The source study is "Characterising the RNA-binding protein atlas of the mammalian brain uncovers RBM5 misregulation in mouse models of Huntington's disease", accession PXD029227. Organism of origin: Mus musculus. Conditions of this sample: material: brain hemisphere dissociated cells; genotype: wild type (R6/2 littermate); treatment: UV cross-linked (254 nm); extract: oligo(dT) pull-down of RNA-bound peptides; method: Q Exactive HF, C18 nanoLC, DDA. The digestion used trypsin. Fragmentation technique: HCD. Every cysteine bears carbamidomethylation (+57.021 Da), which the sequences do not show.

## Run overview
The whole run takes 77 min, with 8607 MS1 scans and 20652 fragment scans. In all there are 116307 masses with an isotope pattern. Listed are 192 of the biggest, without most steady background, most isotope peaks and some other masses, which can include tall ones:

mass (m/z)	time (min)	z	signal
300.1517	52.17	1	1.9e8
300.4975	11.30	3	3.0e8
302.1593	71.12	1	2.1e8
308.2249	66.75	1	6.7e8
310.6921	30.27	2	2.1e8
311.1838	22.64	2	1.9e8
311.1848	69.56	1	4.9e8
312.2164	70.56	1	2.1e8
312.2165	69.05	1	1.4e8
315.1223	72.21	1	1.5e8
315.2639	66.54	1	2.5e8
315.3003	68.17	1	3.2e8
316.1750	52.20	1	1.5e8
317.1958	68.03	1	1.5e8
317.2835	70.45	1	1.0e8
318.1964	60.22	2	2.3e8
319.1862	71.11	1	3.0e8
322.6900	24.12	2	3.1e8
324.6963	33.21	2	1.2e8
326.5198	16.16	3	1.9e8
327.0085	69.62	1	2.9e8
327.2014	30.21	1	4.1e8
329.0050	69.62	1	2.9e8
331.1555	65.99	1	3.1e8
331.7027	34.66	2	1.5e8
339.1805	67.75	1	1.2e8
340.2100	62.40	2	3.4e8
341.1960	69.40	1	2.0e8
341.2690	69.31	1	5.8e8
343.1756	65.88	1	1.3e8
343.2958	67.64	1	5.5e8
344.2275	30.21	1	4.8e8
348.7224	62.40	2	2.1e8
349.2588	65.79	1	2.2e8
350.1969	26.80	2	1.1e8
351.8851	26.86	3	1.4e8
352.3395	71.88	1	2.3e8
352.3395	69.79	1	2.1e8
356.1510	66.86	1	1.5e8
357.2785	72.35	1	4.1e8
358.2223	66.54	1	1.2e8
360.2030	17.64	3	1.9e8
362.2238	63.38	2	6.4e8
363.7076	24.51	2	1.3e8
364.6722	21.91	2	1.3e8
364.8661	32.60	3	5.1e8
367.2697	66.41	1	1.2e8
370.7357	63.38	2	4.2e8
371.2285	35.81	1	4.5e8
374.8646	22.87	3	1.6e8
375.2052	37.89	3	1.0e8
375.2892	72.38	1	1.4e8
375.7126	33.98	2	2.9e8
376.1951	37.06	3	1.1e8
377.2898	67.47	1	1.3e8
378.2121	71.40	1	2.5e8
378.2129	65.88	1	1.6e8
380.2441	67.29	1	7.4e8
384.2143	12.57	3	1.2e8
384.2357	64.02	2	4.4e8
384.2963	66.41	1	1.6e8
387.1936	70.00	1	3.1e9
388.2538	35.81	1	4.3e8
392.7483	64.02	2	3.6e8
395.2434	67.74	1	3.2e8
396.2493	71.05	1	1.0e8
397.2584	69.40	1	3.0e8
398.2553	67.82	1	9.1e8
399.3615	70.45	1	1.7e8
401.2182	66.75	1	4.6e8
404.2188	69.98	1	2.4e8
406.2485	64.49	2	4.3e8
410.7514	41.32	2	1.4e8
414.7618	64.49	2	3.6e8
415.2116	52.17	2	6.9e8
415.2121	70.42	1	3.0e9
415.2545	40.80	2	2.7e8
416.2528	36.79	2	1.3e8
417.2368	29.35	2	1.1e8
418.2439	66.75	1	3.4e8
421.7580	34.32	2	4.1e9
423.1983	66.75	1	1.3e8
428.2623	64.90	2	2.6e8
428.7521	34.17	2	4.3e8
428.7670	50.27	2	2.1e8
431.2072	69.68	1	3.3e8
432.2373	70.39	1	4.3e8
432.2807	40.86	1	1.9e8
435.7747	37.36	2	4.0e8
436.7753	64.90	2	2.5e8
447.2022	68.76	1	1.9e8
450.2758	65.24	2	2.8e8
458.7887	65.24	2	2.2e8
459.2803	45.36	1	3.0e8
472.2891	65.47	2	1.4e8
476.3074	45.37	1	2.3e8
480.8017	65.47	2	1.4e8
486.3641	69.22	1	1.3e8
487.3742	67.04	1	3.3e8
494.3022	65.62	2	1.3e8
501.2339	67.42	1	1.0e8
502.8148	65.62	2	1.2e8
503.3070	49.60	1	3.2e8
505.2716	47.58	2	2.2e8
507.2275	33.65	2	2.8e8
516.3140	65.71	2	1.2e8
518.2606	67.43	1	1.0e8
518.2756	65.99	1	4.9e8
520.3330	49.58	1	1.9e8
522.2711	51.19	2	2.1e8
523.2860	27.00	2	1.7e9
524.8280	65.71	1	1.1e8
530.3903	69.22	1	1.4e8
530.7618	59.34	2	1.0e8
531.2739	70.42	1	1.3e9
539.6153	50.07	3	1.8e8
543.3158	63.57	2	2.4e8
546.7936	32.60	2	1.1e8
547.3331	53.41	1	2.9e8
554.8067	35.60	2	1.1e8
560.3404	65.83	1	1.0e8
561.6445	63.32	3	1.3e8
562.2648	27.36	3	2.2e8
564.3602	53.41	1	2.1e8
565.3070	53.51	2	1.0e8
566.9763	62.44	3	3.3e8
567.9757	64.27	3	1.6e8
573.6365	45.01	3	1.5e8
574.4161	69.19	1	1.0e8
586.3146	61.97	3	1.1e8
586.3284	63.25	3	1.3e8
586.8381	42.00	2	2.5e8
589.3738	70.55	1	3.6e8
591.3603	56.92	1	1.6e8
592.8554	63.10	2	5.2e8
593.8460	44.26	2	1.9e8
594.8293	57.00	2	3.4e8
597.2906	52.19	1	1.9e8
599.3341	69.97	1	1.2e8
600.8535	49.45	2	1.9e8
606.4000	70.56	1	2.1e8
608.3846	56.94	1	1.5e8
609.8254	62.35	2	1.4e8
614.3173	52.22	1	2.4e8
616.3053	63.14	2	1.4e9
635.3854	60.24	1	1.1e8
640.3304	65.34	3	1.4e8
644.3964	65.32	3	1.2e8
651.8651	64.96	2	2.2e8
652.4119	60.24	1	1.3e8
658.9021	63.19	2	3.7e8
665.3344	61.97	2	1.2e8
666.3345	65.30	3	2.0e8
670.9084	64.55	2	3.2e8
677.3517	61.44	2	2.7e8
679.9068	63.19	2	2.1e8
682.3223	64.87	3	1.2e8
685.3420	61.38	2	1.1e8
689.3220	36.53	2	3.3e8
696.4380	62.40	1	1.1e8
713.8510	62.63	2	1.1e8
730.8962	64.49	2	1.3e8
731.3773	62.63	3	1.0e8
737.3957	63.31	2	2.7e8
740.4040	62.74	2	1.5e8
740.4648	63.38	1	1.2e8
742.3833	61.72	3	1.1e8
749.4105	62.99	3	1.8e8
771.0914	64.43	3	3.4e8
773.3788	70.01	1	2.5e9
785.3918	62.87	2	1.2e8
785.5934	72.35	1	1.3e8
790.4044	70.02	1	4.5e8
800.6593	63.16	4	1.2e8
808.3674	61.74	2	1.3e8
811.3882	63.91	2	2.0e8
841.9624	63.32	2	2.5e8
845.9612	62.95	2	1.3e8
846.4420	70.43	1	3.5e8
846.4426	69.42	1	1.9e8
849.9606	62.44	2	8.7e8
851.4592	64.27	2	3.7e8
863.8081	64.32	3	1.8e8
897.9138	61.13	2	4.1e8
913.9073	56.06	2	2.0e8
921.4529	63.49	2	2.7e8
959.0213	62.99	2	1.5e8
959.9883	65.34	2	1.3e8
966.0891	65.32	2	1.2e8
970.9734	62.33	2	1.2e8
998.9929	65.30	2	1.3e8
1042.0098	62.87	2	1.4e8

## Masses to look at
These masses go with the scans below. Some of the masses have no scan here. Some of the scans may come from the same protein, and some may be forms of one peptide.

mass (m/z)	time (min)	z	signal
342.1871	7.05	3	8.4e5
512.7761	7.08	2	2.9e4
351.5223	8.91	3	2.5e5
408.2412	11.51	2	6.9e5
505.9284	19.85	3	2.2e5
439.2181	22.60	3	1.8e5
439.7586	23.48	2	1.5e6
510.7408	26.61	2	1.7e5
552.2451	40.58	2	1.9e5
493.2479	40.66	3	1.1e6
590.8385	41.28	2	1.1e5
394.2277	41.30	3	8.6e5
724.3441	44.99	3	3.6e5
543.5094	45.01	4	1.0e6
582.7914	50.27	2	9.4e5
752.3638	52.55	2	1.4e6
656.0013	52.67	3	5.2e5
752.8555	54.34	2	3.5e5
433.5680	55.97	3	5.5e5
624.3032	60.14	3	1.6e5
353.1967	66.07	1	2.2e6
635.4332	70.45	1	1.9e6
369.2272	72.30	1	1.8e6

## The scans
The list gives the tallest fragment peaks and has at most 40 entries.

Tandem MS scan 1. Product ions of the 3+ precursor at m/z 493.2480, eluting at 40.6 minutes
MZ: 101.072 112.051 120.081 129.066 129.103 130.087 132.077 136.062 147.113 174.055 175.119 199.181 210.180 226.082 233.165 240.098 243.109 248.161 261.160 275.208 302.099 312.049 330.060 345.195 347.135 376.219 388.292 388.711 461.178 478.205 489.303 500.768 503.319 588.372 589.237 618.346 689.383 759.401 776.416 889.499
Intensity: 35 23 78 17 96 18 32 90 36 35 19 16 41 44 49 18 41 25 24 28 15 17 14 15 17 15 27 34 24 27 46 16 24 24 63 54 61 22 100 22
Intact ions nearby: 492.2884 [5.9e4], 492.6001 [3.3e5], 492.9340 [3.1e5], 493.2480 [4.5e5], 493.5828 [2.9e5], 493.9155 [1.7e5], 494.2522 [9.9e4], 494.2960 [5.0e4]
Identified fragments: 147.113 -> y1 +K, 275.208 -> y2 +K, 388.292 -> y3 +L, 503.319 -> y4 +D, 618.346 -> y5 +D, 689.383 -> y6 +A, 345.195 -> y6(2+), 776.416 -> y7 +S, 388.711 -> y7(2+), 889.499 -> y8 +L, 243.109 -> b2 +NQ, 461.178 -> b3 +W(diox), 589.237 -> b4 +Q, 129.103 -> y1-H2O, 130.087 -> y1-NH3, 500.768 -> y9-NH3(2+), 226.082 -> b2-NH3, 302.099 -> int ADD, 347.135 -> int QW(diox), 101.072 -> immonium Q
Candidates, best first:
  NQW(diox)QLSADDLKK: 0.90
Protein: 2',3'-cyclic-nucleotide 3'-phosphodiesterase (Cnp, P16330)

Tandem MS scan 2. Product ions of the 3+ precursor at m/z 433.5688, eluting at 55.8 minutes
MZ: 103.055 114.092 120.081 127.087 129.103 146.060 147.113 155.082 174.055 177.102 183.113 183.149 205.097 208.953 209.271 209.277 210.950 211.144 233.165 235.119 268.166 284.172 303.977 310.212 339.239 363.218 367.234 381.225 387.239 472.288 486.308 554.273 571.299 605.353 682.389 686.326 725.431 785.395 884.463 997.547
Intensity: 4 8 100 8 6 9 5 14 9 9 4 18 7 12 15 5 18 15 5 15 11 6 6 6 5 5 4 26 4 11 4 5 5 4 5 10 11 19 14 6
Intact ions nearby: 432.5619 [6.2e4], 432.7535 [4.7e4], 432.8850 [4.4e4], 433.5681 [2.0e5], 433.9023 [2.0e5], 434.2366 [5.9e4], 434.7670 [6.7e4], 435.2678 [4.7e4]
Identified fragments: 147.113 -> y1 +K, 284.172 -> y2 +H, 381.225 -> y3 +P, 571.299 -> y4 +W(kyn), 686.326 -> y5 +D, 785.395 -> y6 +V, 884.463 -> y7 +V, 997.547 -> y8 +L, 205.097 -> b2 +FG, 129.103 -> y1-H2O, 554.273 -> y4-NH3, 177.102 -> a2, 127.087 -> int GP-CO, 155.082 -> int GP, 183.149 -> int PL-CO, 211.144 -> int PL, 235.119 -> int PH, 268.166 -> int GPL, 310.212 -> int PLV, 367.234 -> int GPLV, 120.081 -> immonium F
Candidates, best first:
  FGPLVVDW(kyn)PHK: 0.90
Protein: Cytoplasmic polyadenylation element-binding protein 3 (Cpeb3, Q7TN99) (or a close relative)

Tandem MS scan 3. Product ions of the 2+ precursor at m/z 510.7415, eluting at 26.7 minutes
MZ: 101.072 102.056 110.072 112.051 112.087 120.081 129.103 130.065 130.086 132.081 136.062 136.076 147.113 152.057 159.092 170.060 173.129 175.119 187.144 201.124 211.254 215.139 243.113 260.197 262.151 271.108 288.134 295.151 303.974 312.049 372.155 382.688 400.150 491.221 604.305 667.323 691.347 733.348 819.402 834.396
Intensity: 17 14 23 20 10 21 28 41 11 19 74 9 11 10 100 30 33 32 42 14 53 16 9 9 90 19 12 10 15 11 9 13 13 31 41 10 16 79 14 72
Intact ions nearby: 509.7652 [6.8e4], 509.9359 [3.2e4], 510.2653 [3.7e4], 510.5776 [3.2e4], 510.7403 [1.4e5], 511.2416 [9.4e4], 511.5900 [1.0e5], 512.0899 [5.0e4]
Identified fragments: 175.119 -> y1 +R, 262.151 -> y2 +S, 491.221 -> y4 +ND, 604.305 -> y5 +I, 733.348 -> y6 +E, 834.396 -> y7 +T, 288.134 -> b2 +WT, 102.056 -> immonium E, 112.087 -> immonium R-NH3, 159.092 -> immonium W
Candidates, best first:
  WTEINDSR: 0.99
Protein: FAST kinase domain-containing protein 4 (Tbrg4, Q91YM4)

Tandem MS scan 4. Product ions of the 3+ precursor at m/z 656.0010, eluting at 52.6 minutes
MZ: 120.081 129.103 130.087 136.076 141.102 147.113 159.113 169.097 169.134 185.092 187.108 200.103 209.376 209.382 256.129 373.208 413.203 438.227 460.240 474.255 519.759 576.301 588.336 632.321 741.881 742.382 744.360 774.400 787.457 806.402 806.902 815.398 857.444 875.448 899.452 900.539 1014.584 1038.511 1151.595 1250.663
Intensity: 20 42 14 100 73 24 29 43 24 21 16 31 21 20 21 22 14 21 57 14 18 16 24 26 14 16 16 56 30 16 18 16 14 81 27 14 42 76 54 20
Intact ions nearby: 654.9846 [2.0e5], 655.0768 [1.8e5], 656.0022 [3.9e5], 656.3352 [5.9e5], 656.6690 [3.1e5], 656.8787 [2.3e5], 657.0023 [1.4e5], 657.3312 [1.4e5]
Identified fragments: 147.113 -> y1 +K, 460.240 -> y4 +PSE, 588.336 -> y5 +K, 774.400 -> y7 +GE, 875.448 -> y8 +T, 438.227 -> y8(2+), 1038.511 -> y9 +Y, 519.759 -> y9(2+), 1151.595 -> y10 +L, 576.301 -> y10(2+), 1250.663 -> y11 +V, 741.881 -> y13(2+) +TM, 806.402 -> y14(2+) +E, 899.452 -> y16(2+) +SV, 632.321 -> y17(3+) +P, 169.097 -> b2 +AP, 256.129 -> b3 +S, 815.398 -> b8, 129.103 -> y1-H2O, 130.087 -> y1-NH3, 857.444 -> y8-H2O, 141.102 -> a2, 159.113 -> int SV-CO, 185.092 -> int PS, 187.108 -> int SV, 413.203 -> int PSVE, 136.076 -> immonium Y, 742.382 -> y13(2+) isotope, 806.902 -> y14(2+) isotope
Candidates, best first:
  APSVETMVLYTGEKPSEK: 0.99
Protein: Large ribosomal subunit protein bL32m (Mrpl32, Q9DCI9)
Probably mixed in: GAAVNLTLVTPEK [z=2] - 200.103 -> b3, 373.208 -> y3, 474.255 -> y4, 787.457 -> y7, 900.539 -> y8, 1014.584 -> y9

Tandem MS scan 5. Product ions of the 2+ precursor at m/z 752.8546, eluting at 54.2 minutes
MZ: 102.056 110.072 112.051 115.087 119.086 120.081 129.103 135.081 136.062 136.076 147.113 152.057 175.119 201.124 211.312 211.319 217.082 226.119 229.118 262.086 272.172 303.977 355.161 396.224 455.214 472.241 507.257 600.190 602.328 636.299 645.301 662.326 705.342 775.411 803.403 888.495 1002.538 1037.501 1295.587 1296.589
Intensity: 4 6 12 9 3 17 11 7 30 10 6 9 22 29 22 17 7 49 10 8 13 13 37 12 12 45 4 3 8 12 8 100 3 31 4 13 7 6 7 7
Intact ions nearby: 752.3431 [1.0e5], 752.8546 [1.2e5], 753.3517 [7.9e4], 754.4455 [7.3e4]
Identified fragments: 175.119 -> y1 +R, 662.326 -> y5, 775.411 -> y6 +L, 888.495 -> y7 +L, 1002.538 -> y8 +N, 217.082 -> b2 +TD, 645.301 -> y5-NH3, 636.299 -> y11-NH3(2+), 600.190 -> b6-NH3, 120.081 -> immonium F
Candidates, best first:
  TDN(deam)GNNLLPFQDR: 0.90
  TDNGN(deam)NLLPFQDR: 0.05
Too few site-determining ions to place the modification firmly.
Protein: Cytoplasmic polyadenylation element-binding protein 3 (Cpeb3, Q7TN99)

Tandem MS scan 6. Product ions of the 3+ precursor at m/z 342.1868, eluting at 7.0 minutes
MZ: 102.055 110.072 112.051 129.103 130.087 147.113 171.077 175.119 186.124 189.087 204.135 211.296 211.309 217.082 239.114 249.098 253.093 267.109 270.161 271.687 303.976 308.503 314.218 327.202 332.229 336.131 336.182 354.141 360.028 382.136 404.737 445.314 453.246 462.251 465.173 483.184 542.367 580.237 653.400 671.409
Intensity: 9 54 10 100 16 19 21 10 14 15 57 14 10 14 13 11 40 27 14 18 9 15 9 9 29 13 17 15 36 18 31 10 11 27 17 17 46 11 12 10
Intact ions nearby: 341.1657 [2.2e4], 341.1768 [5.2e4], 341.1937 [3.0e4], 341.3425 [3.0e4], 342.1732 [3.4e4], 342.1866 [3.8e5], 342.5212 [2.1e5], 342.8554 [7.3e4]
Identified fragments: 147.113 -> y1 +K, 204.135 -> y2 +G, 332.229 -> y3 +K, 445.314 -> y4 +L, 542.367 -> y5 +P, 271.687 -> y5(2+), 671.409 -> y6 +E, 404.737 -> y7(2+) +H, 270.161 -> y7(3+), 462.251 -> y8(2+) +D, 308.503 -> y8(3+), 217.082 -> b2 +TD, 354.141 -> b3 +H, 483.184 -> b4 +E, 580.237 -> b5 +P, 129.103 -> y1-H2O, 130.087 -> y1-NH3, 186.124 -> y2-H2O, 314.218 -> y3-H2O, 653.400 -> y6-H2O, 327.202 -> y6-H2O(2+), 453.246 -> y8-H2O(2+), 336.131 -> b3-H2O, 465.173 -> b4-H2O, 189.087 -> a2, 336.182 -> p-H2O(3+), 239.114 -> int HE-CO, 249.098 -> int HE-H2O, 253.093 -> int DH, 267.109 -> int HE, 382.136 -> int DHE, 102.055 -> immonium E, 110.072 -> immonium H
Candidates, best first:
  TDHEPLKGK: 0.99
Protein: Cytoplasmic polyadenylation element-binding protein 3 (Cpeb3, Q7TN99)

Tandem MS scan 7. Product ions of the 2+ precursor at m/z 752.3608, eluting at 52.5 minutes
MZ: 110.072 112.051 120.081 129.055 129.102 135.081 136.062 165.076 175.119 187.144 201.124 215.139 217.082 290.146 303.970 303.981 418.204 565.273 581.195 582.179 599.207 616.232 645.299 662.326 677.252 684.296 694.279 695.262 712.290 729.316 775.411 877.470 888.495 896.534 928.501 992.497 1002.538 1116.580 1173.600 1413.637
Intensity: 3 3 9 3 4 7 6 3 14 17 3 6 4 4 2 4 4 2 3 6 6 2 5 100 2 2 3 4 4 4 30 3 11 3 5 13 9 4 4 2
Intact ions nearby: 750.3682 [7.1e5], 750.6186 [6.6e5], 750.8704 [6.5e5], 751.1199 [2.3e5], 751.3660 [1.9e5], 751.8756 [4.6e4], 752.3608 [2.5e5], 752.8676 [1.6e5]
Compared with scan 5, this peptide measures about 0.99 Da lighter. Shared peaks include that scan's b2, y1, y5, y6, y7 and y8.
Identified fragments: 175.119 -> y1 +R, 290.146 -> y2 +D, 418.204 -> y3 +Q, 565.273 -> y4 +F, 662.326 -> y5 +P, 775.411 -> y6 +L, 888.495 -> y7 +L, 1002.538 -> y8 +N, 1116.580 -> y9 +N, 1173.600 -> y10 +G, 217.082 -> b2 +TD, 616.232 -> b6, 729.316 -> b7 +L, 645.299 -> y5-NH3, 599.207 -> b6-NH3, 712.290 -> b7-NH3, 120.081 -> immonium F
Candidates, best first:
  TDNGNNLLPFQDR: 0.99
Protein: Cytoplasmic polyadenylation element-binding protein 3 (Cpeb3, Q7TN99)

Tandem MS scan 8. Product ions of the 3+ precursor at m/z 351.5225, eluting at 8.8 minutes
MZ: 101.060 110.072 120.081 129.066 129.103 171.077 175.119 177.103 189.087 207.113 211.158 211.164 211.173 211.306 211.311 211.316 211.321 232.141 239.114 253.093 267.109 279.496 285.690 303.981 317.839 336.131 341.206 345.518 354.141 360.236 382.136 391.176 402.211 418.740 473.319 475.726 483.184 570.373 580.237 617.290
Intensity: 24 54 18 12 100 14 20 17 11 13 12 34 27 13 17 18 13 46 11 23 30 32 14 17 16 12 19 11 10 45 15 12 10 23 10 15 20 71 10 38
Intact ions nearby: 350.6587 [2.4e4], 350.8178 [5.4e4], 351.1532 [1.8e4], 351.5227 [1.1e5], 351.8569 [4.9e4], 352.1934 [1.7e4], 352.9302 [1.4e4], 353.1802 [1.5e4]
Identified fragments: 175.119 -> y1 +R, 232.141 -> y2 +G, 360.236 -> y3 +K, 473.319 -> y4 +L, 570.373 -> y5 +P, 285.690 -> y5(2+), 418.740 -> y7(2+) +HE, 279.496 -> y7(3+), 317.839 -> y8(3+) +D, 354.141 -> b3 +TDH, 483.184 -> b4 +E, 580.237 -> b5 +P, 341.206 -> y6-H2O(2+), 336.131 -> b3-H2O, 402.211 -> b7-H2O(2+), 189.087 -> a2, 345.518 -> p-H2O(3+), 239.114 -> int HE-CO, 253.093 -> int DH, 267.109 -> int HE, 382.136 -> int DHE, 110.072 -> immonium H
Candidates, best first:
  TDHEPLKGR: 0.99
Protein: a variant or close relative of Cytoplasmic polyadenylation element-binding protein 3 (Cpeb3, Q7TN99)

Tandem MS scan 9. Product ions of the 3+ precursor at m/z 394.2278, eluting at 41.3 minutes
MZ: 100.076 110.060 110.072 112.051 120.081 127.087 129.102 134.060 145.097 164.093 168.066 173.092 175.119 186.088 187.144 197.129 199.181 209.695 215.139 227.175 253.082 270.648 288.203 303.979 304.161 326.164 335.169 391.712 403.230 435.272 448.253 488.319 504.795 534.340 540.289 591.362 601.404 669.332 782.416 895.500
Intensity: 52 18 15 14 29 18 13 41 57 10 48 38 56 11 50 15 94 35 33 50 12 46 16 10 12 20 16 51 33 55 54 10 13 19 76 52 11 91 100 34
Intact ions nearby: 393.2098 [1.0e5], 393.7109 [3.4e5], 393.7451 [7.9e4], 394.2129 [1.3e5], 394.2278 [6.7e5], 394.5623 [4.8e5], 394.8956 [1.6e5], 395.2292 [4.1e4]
Identified fragments: 175.119 -> y1 +R, 304.161 -> y2 +E, 403.230 -> y3 +V, 540.289 -> y4 +H, 270.648 -> y4(2+), 669.332 -> y5 +E, 335.169 -> y5(2+), 782.416 -> y6 +L, 391.712 -> y6(2+), 895.500 -> y7 +L, 448.253 -> y7(2+), 504.795 -> y8(2+) +L, 173.092 -> b2 +AT, 326.164 -> y5-H2O(2+), 145.097 -> a2, 187.144 -> int TL-CO, 197.129 -> int TL-H2O, 199.181 -> int LL-CO, 215.139 -> int TL, 227.175 -> int LL, 110.072 -> immonium H
Candidates, best first:
  ATLLLEHVER: 0.99
Protein: Long-chain-fatty-acid--CoA ligase 6 (Acsl6, Q91WC3)

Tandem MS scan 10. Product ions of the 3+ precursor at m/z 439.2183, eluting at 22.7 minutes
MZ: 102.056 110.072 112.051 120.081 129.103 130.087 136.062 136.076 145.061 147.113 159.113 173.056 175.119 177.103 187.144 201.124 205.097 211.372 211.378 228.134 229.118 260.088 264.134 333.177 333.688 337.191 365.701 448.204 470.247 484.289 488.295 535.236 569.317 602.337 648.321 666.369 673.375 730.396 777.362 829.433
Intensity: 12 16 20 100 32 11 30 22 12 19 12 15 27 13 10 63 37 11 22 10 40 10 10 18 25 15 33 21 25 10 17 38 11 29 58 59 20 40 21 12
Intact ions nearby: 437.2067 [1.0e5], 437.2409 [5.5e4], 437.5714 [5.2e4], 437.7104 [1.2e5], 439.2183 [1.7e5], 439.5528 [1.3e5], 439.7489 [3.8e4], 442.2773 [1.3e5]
Identified fragments: 175.119 -> y1 +R, 470.247 -> y4 +SHA, 569.317 -> y5 +V, 666.369 -> y6 +P, 333.688 -> y6(2+), 829.433 -> y7 +Y, 173.056 -> b2 +DG, 260.088 -> b3 +S, 145.061 -> a2, 110.072 -> immonium H, 136.076 -> immonium Y
Candidates, best first:
  DGSVQYPVSHAR: 0.99
Protein: Hyaluronan and proteoglycan link protein 4 (Hapln4, Q80WM4)

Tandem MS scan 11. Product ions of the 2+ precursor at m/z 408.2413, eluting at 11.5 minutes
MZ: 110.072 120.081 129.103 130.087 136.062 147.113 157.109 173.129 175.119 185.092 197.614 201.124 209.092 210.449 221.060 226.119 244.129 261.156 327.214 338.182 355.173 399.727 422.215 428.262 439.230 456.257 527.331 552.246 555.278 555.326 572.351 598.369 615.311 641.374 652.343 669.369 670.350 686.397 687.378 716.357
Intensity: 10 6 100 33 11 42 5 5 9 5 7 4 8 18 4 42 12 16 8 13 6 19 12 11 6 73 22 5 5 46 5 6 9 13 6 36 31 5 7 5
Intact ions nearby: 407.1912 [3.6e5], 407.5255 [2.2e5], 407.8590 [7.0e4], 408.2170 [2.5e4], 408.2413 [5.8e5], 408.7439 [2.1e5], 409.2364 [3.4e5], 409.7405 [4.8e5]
Identified fragments: 147.113 -> y1 +K, 261.156 -> y2 +N, 327.214 -> b3 +RGL, 456.257 -> b4 +E, 555.326 -> b5 +V, 669.369 -> b6 +N, 129.103 -> y1-H2O, 130.087 -> y1-NH3, 244.129 -> y2-NH3, 439.230 -> b4-NH3, 652.343 -> b6-NH3, 428.262 -> a4, 527.331 -> a5, 641.374 -> a6, 399.727 -> p-NH3(2+)
Candidates, best first:
  RGLEVNK: 0.95
Protein: Coronin-1A (Coro1a, O89053)

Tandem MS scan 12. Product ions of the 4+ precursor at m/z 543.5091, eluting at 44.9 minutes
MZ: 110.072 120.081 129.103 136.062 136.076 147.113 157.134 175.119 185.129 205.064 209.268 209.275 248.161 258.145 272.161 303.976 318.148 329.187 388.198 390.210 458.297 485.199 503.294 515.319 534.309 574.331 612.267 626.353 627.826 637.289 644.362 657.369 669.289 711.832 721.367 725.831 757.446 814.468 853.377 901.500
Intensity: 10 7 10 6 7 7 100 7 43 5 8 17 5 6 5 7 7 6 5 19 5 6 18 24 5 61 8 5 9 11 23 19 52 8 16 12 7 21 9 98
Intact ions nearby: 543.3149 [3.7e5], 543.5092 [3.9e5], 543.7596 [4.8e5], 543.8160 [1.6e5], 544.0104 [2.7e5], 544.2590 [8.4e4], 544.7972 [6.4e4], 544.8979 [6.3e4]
Identified fragments: 175.119 -> y1 +R, 390.210 -> y3 +NT, 503.294 -> y4 +L, 574.331 -> y5 +A, 721.367 -> y6 +M(ox), 205.064 -> b2 +M(ox)G, 318.148 -> b3 +I, 853.377 -> b7, 612.267 -> b11(2+), 669.289 -> b12(2+) +N, 725.831 -> b13(2+) +I, 657.369 -> y6-CH4SO, 485.199 -> int PGTDN, 110.072 -> immonium H, 120.081 -> immonium F
Candidates, best first:
  M(ox)GINFHHPGTDNIM(ox)ALNTR: 0.99
Protein: Cytoplasmic polyadenylation element-binding protein 3 (Cpeb3, Q7TN99)

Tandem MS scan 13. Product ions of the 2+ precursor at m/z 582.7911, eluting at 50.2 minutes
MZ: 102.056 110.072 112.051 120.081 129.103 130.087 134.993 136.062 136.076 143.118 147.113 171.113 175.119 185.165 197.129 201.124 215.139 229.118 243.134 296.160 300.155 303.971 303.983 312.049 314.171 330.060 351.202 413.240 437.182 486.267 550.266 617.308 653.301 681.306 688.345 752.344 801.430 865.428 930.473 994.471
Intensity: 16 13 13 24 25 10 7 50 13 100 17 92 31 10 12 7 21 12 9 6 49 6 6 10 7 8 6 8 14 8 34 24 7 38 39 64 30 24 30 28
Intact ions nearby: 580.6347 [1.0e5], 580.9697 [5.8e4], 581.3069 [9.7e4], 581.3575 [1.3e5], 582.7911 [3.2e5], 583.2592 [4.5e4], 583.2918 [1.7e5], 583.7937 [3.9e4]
Identified fragments: 175.119 -> y1 +R, 437.182 -> y3 +M(ox)D, 550.266 -> y4 +I, 681.306 -> y5 +M, 752.344 -> y6 +A, 865.428 -> y7 +L, 994.471 -> y8 +E, 171.113 -> b2 +AV, 300.155 -> b3 +E, 413.240 -> b4 +L, 486.267 -> y4-CH4SO, 617.308 -> y5-CH4SO, 688.345 -> y6-CH4SO, 801.430 -> y7-CH4SO, 930.473 -> y8-CH4SO, 143.118 -> a2, 201.124 -> int VE-CO, 215.139 -> int EL-CO, 229.118 -> int VE, 243.134 -> int EL, 296.160 -> int ELA-H2O, 314.171 -> int ELA, 102.056 -> immonium E
Candidates, best first:
  AVELAMIM(ox)DR: 0.99
Protein: Cytoplasmic polyadenylation element-binding protein 3 (Cpeb3, Q7TN99) (or a close relative)

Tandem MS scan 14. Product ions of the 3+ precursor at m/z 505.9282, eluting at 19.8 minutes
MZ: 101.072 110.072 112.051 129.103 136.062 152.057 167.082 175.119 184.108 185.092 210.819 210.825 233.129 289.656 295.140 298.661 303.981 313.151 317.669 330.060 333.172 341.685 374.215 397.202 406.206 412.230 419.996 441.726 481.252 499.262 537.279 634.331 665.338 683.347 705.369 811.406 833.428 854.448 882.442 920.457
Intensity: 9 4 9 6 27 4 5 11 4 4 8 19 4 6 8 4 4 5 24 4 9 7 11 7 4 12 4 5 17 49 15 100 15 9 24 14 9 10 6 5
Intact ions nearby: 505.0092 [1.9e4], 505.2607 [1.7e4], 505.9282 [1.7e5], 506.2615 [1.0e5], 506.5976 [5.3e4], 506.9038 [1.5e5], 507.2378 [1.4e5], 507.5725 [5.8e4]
Identified fragments: 175.119 -> y1 +R, 374.215 -> y3 +AQ, 537.279 -> y4 +Y, 634.331 -> y5 +P, 317.669 -> y5(2+), 705.369 -> y6 +A, 833.428 -> y7 +Q, 920.457 -> y8 +S, 412.230 -> b4, 499.262 -> b5 +S, 298.661 -> b6(2+) +P, 683.347 -> b7 +S, 811.406 -> b8 +Q, 406.206 -> b8(2+), 882.442 -> b9 +A, 441.726 -> b9(2+), 481.252 -> b5-H2O, 289.656 -> b6-H2O(2+), 665.338 -> b7-H2O, 333.172 -> b7-H2O(2+), 397.202 -> b8-H2O(2+), 854.448 -> a9, 167.082 -> int SP-H2O, 185.092 -> int SP, 295.140 -> int PSQ-H2O, 313.151 -> int PSQ, 101.072 -> immonium Q
Candidates, best first:
  RSPASPSQAPYAQR: 0.99
Protein: Cytoplasmic polyadenylation element-binding protein 3 (Cpeb3, Q7TN99)

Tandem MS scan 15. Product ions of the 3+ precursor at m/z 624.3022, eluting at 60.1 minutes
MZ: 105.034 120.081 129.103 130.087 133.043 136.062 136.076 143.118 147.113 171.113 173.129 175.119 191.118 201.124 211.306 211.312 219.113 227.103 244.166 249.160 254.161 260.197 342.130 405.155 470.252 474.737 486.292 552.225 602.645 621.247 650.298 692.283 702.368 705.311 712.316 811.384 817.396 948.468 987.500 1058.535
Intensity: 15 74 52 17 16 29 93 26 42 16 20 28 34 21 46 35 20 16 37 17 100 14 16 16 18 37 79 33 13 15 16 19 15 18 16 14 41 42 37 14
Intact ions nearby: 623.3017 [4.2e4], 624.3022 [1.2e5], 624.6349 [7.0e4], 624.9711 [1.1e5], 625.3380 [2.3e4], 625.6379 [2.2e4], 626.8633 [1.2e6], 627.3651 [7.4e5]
Identified fragments: 147.113 -> y1 +K, 260.197 -> y2 +L, 486.292 -> y4 +PE, 702.368 -> y6 +TD, 817.396 -> y7 +D, 987.500 -> y9 +GI, 1058.535 -> y10 +A, 650.298 -> b6, 129.103 -> y1-H2O, 130.087 -> y1-NH3, 249.160 -> a2, 342.130 -> int DPE, 133.043 -> immonium C(cam), 136.076 -> immonium Y
Candidates, best first:
  LYGGVCYAGIDTDPELK: 0.99
Protein: Cytoplasmic polyadenylation element-binding protein 3 (Cpeb3, Q7TN99) (or a close relative)

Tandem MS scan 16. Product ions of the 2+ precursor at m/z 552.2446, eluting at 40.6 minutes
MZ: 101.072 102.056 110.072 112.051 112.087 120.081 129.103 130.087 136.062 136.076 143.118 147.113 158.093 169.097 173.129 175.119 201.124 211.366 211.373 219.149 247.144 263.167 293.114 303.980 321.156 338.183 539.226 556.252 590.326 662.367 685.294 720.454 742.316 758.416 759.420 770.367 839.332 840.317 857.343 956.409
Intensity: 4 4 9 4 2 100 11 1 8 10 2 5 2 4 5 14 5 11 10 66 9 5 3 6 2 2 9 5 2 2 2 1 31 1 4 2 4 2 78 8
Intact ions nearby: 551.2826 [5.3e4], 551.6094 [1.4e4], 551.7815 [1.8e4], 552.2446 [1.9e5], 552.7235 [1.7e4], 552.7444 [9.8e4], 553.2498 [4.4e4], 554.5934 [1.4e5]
Identified fragments: 175.119 -> y1 +R, 338.183 -> y2 +Y, 556.252 -> y3 +W(diox), 685.294 -> y4 +E, 742.316 -> y5 +G, 857.343 -> y6 +D, 956.409 -> y7 +V, 247.144 -> b2 +FV, 158.093 -> y1-NH3, 321.156 -> y2-NH3, 539.226 -> y3-NH3, 839.332 -> y6-H2O, 840.317 -> y6-NH3, 219.149 -> a2, 102.056 -> immonium E, 112.087 -> immonium R-NH3, 120.081 -> immonium F, 136.076 -> immonium Y
Candidates, best first:
  FVDGEW(diox)YR: 0.90
Protein: Staphylococcal nuclease domain-containing protein 1 (Snd1, Q78PY7)

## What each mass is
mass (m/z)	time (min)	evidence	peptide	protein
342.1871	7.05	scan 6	TDHEPLKGK	Cpeb3
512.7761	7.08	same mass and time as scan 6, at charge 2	TDHEPLKGK	Cpeb3
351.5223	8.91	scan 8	TDHEPLKGR	a variant or close relative of Cpeb3
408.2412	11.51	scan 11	RGLEVNK	Coro1a
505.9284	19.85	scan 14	RSPASPSQAPYAQR	Cpeb3
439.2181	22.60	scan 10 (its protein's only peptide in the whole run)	DGSVQYPVSHAR	Hapln4 (rests on one peptide)
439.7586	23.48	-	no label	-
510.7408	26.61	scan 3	WTEINDSR	Tbrg4
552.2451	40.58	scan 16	FVDGEW(diox)YR	Snd1
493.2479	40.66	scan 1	NQW(diox)QLSADDLKK	Cnp
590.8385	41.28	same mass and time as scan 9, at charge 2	ATLLLEHVER	Acsl6
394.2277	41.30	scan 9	ATLLLEHVER	Acsl6
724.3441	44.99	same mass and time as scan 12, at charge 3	M(ox)GINFHHPGTDNIM(ox)ALNTR	Cpeb3
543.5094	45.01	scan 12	M(ox)GINFHHPGTDNIM(ox)ALNTR	Cpeb3
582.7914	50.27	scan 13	AVELAMIM(ox)DR	Cpeb3 (or a close relative)
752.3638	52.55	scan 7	TDNGNNLLPFQDR	Cpeb3
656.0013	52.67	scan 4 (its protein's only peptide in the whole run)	APSVETMVLYTGEKPSEK	Mrpl32 (rests on one peptide)
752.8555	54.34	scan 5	TDN(deam)GNNLLPFQDR (site uncertain)	Cpeb3
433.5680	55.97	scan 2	FGPLVVDW(kyn)PHK	Cpeb3 (or a close relative)
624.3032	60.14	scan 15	LYGGVCYAGIDTDPELK	Cpeb3 (or a close relative)
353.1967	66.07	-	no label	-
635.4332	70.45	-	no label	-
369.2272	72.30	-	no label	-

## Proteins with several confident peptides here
- Scans 2, 5, 6, 7, 8, 12, 13, 14 and 15: 8 peptides of Cytoplasmic polyadenylation element-binding protein 3 (Cpeb3, Q7TN99) or of its close relatives.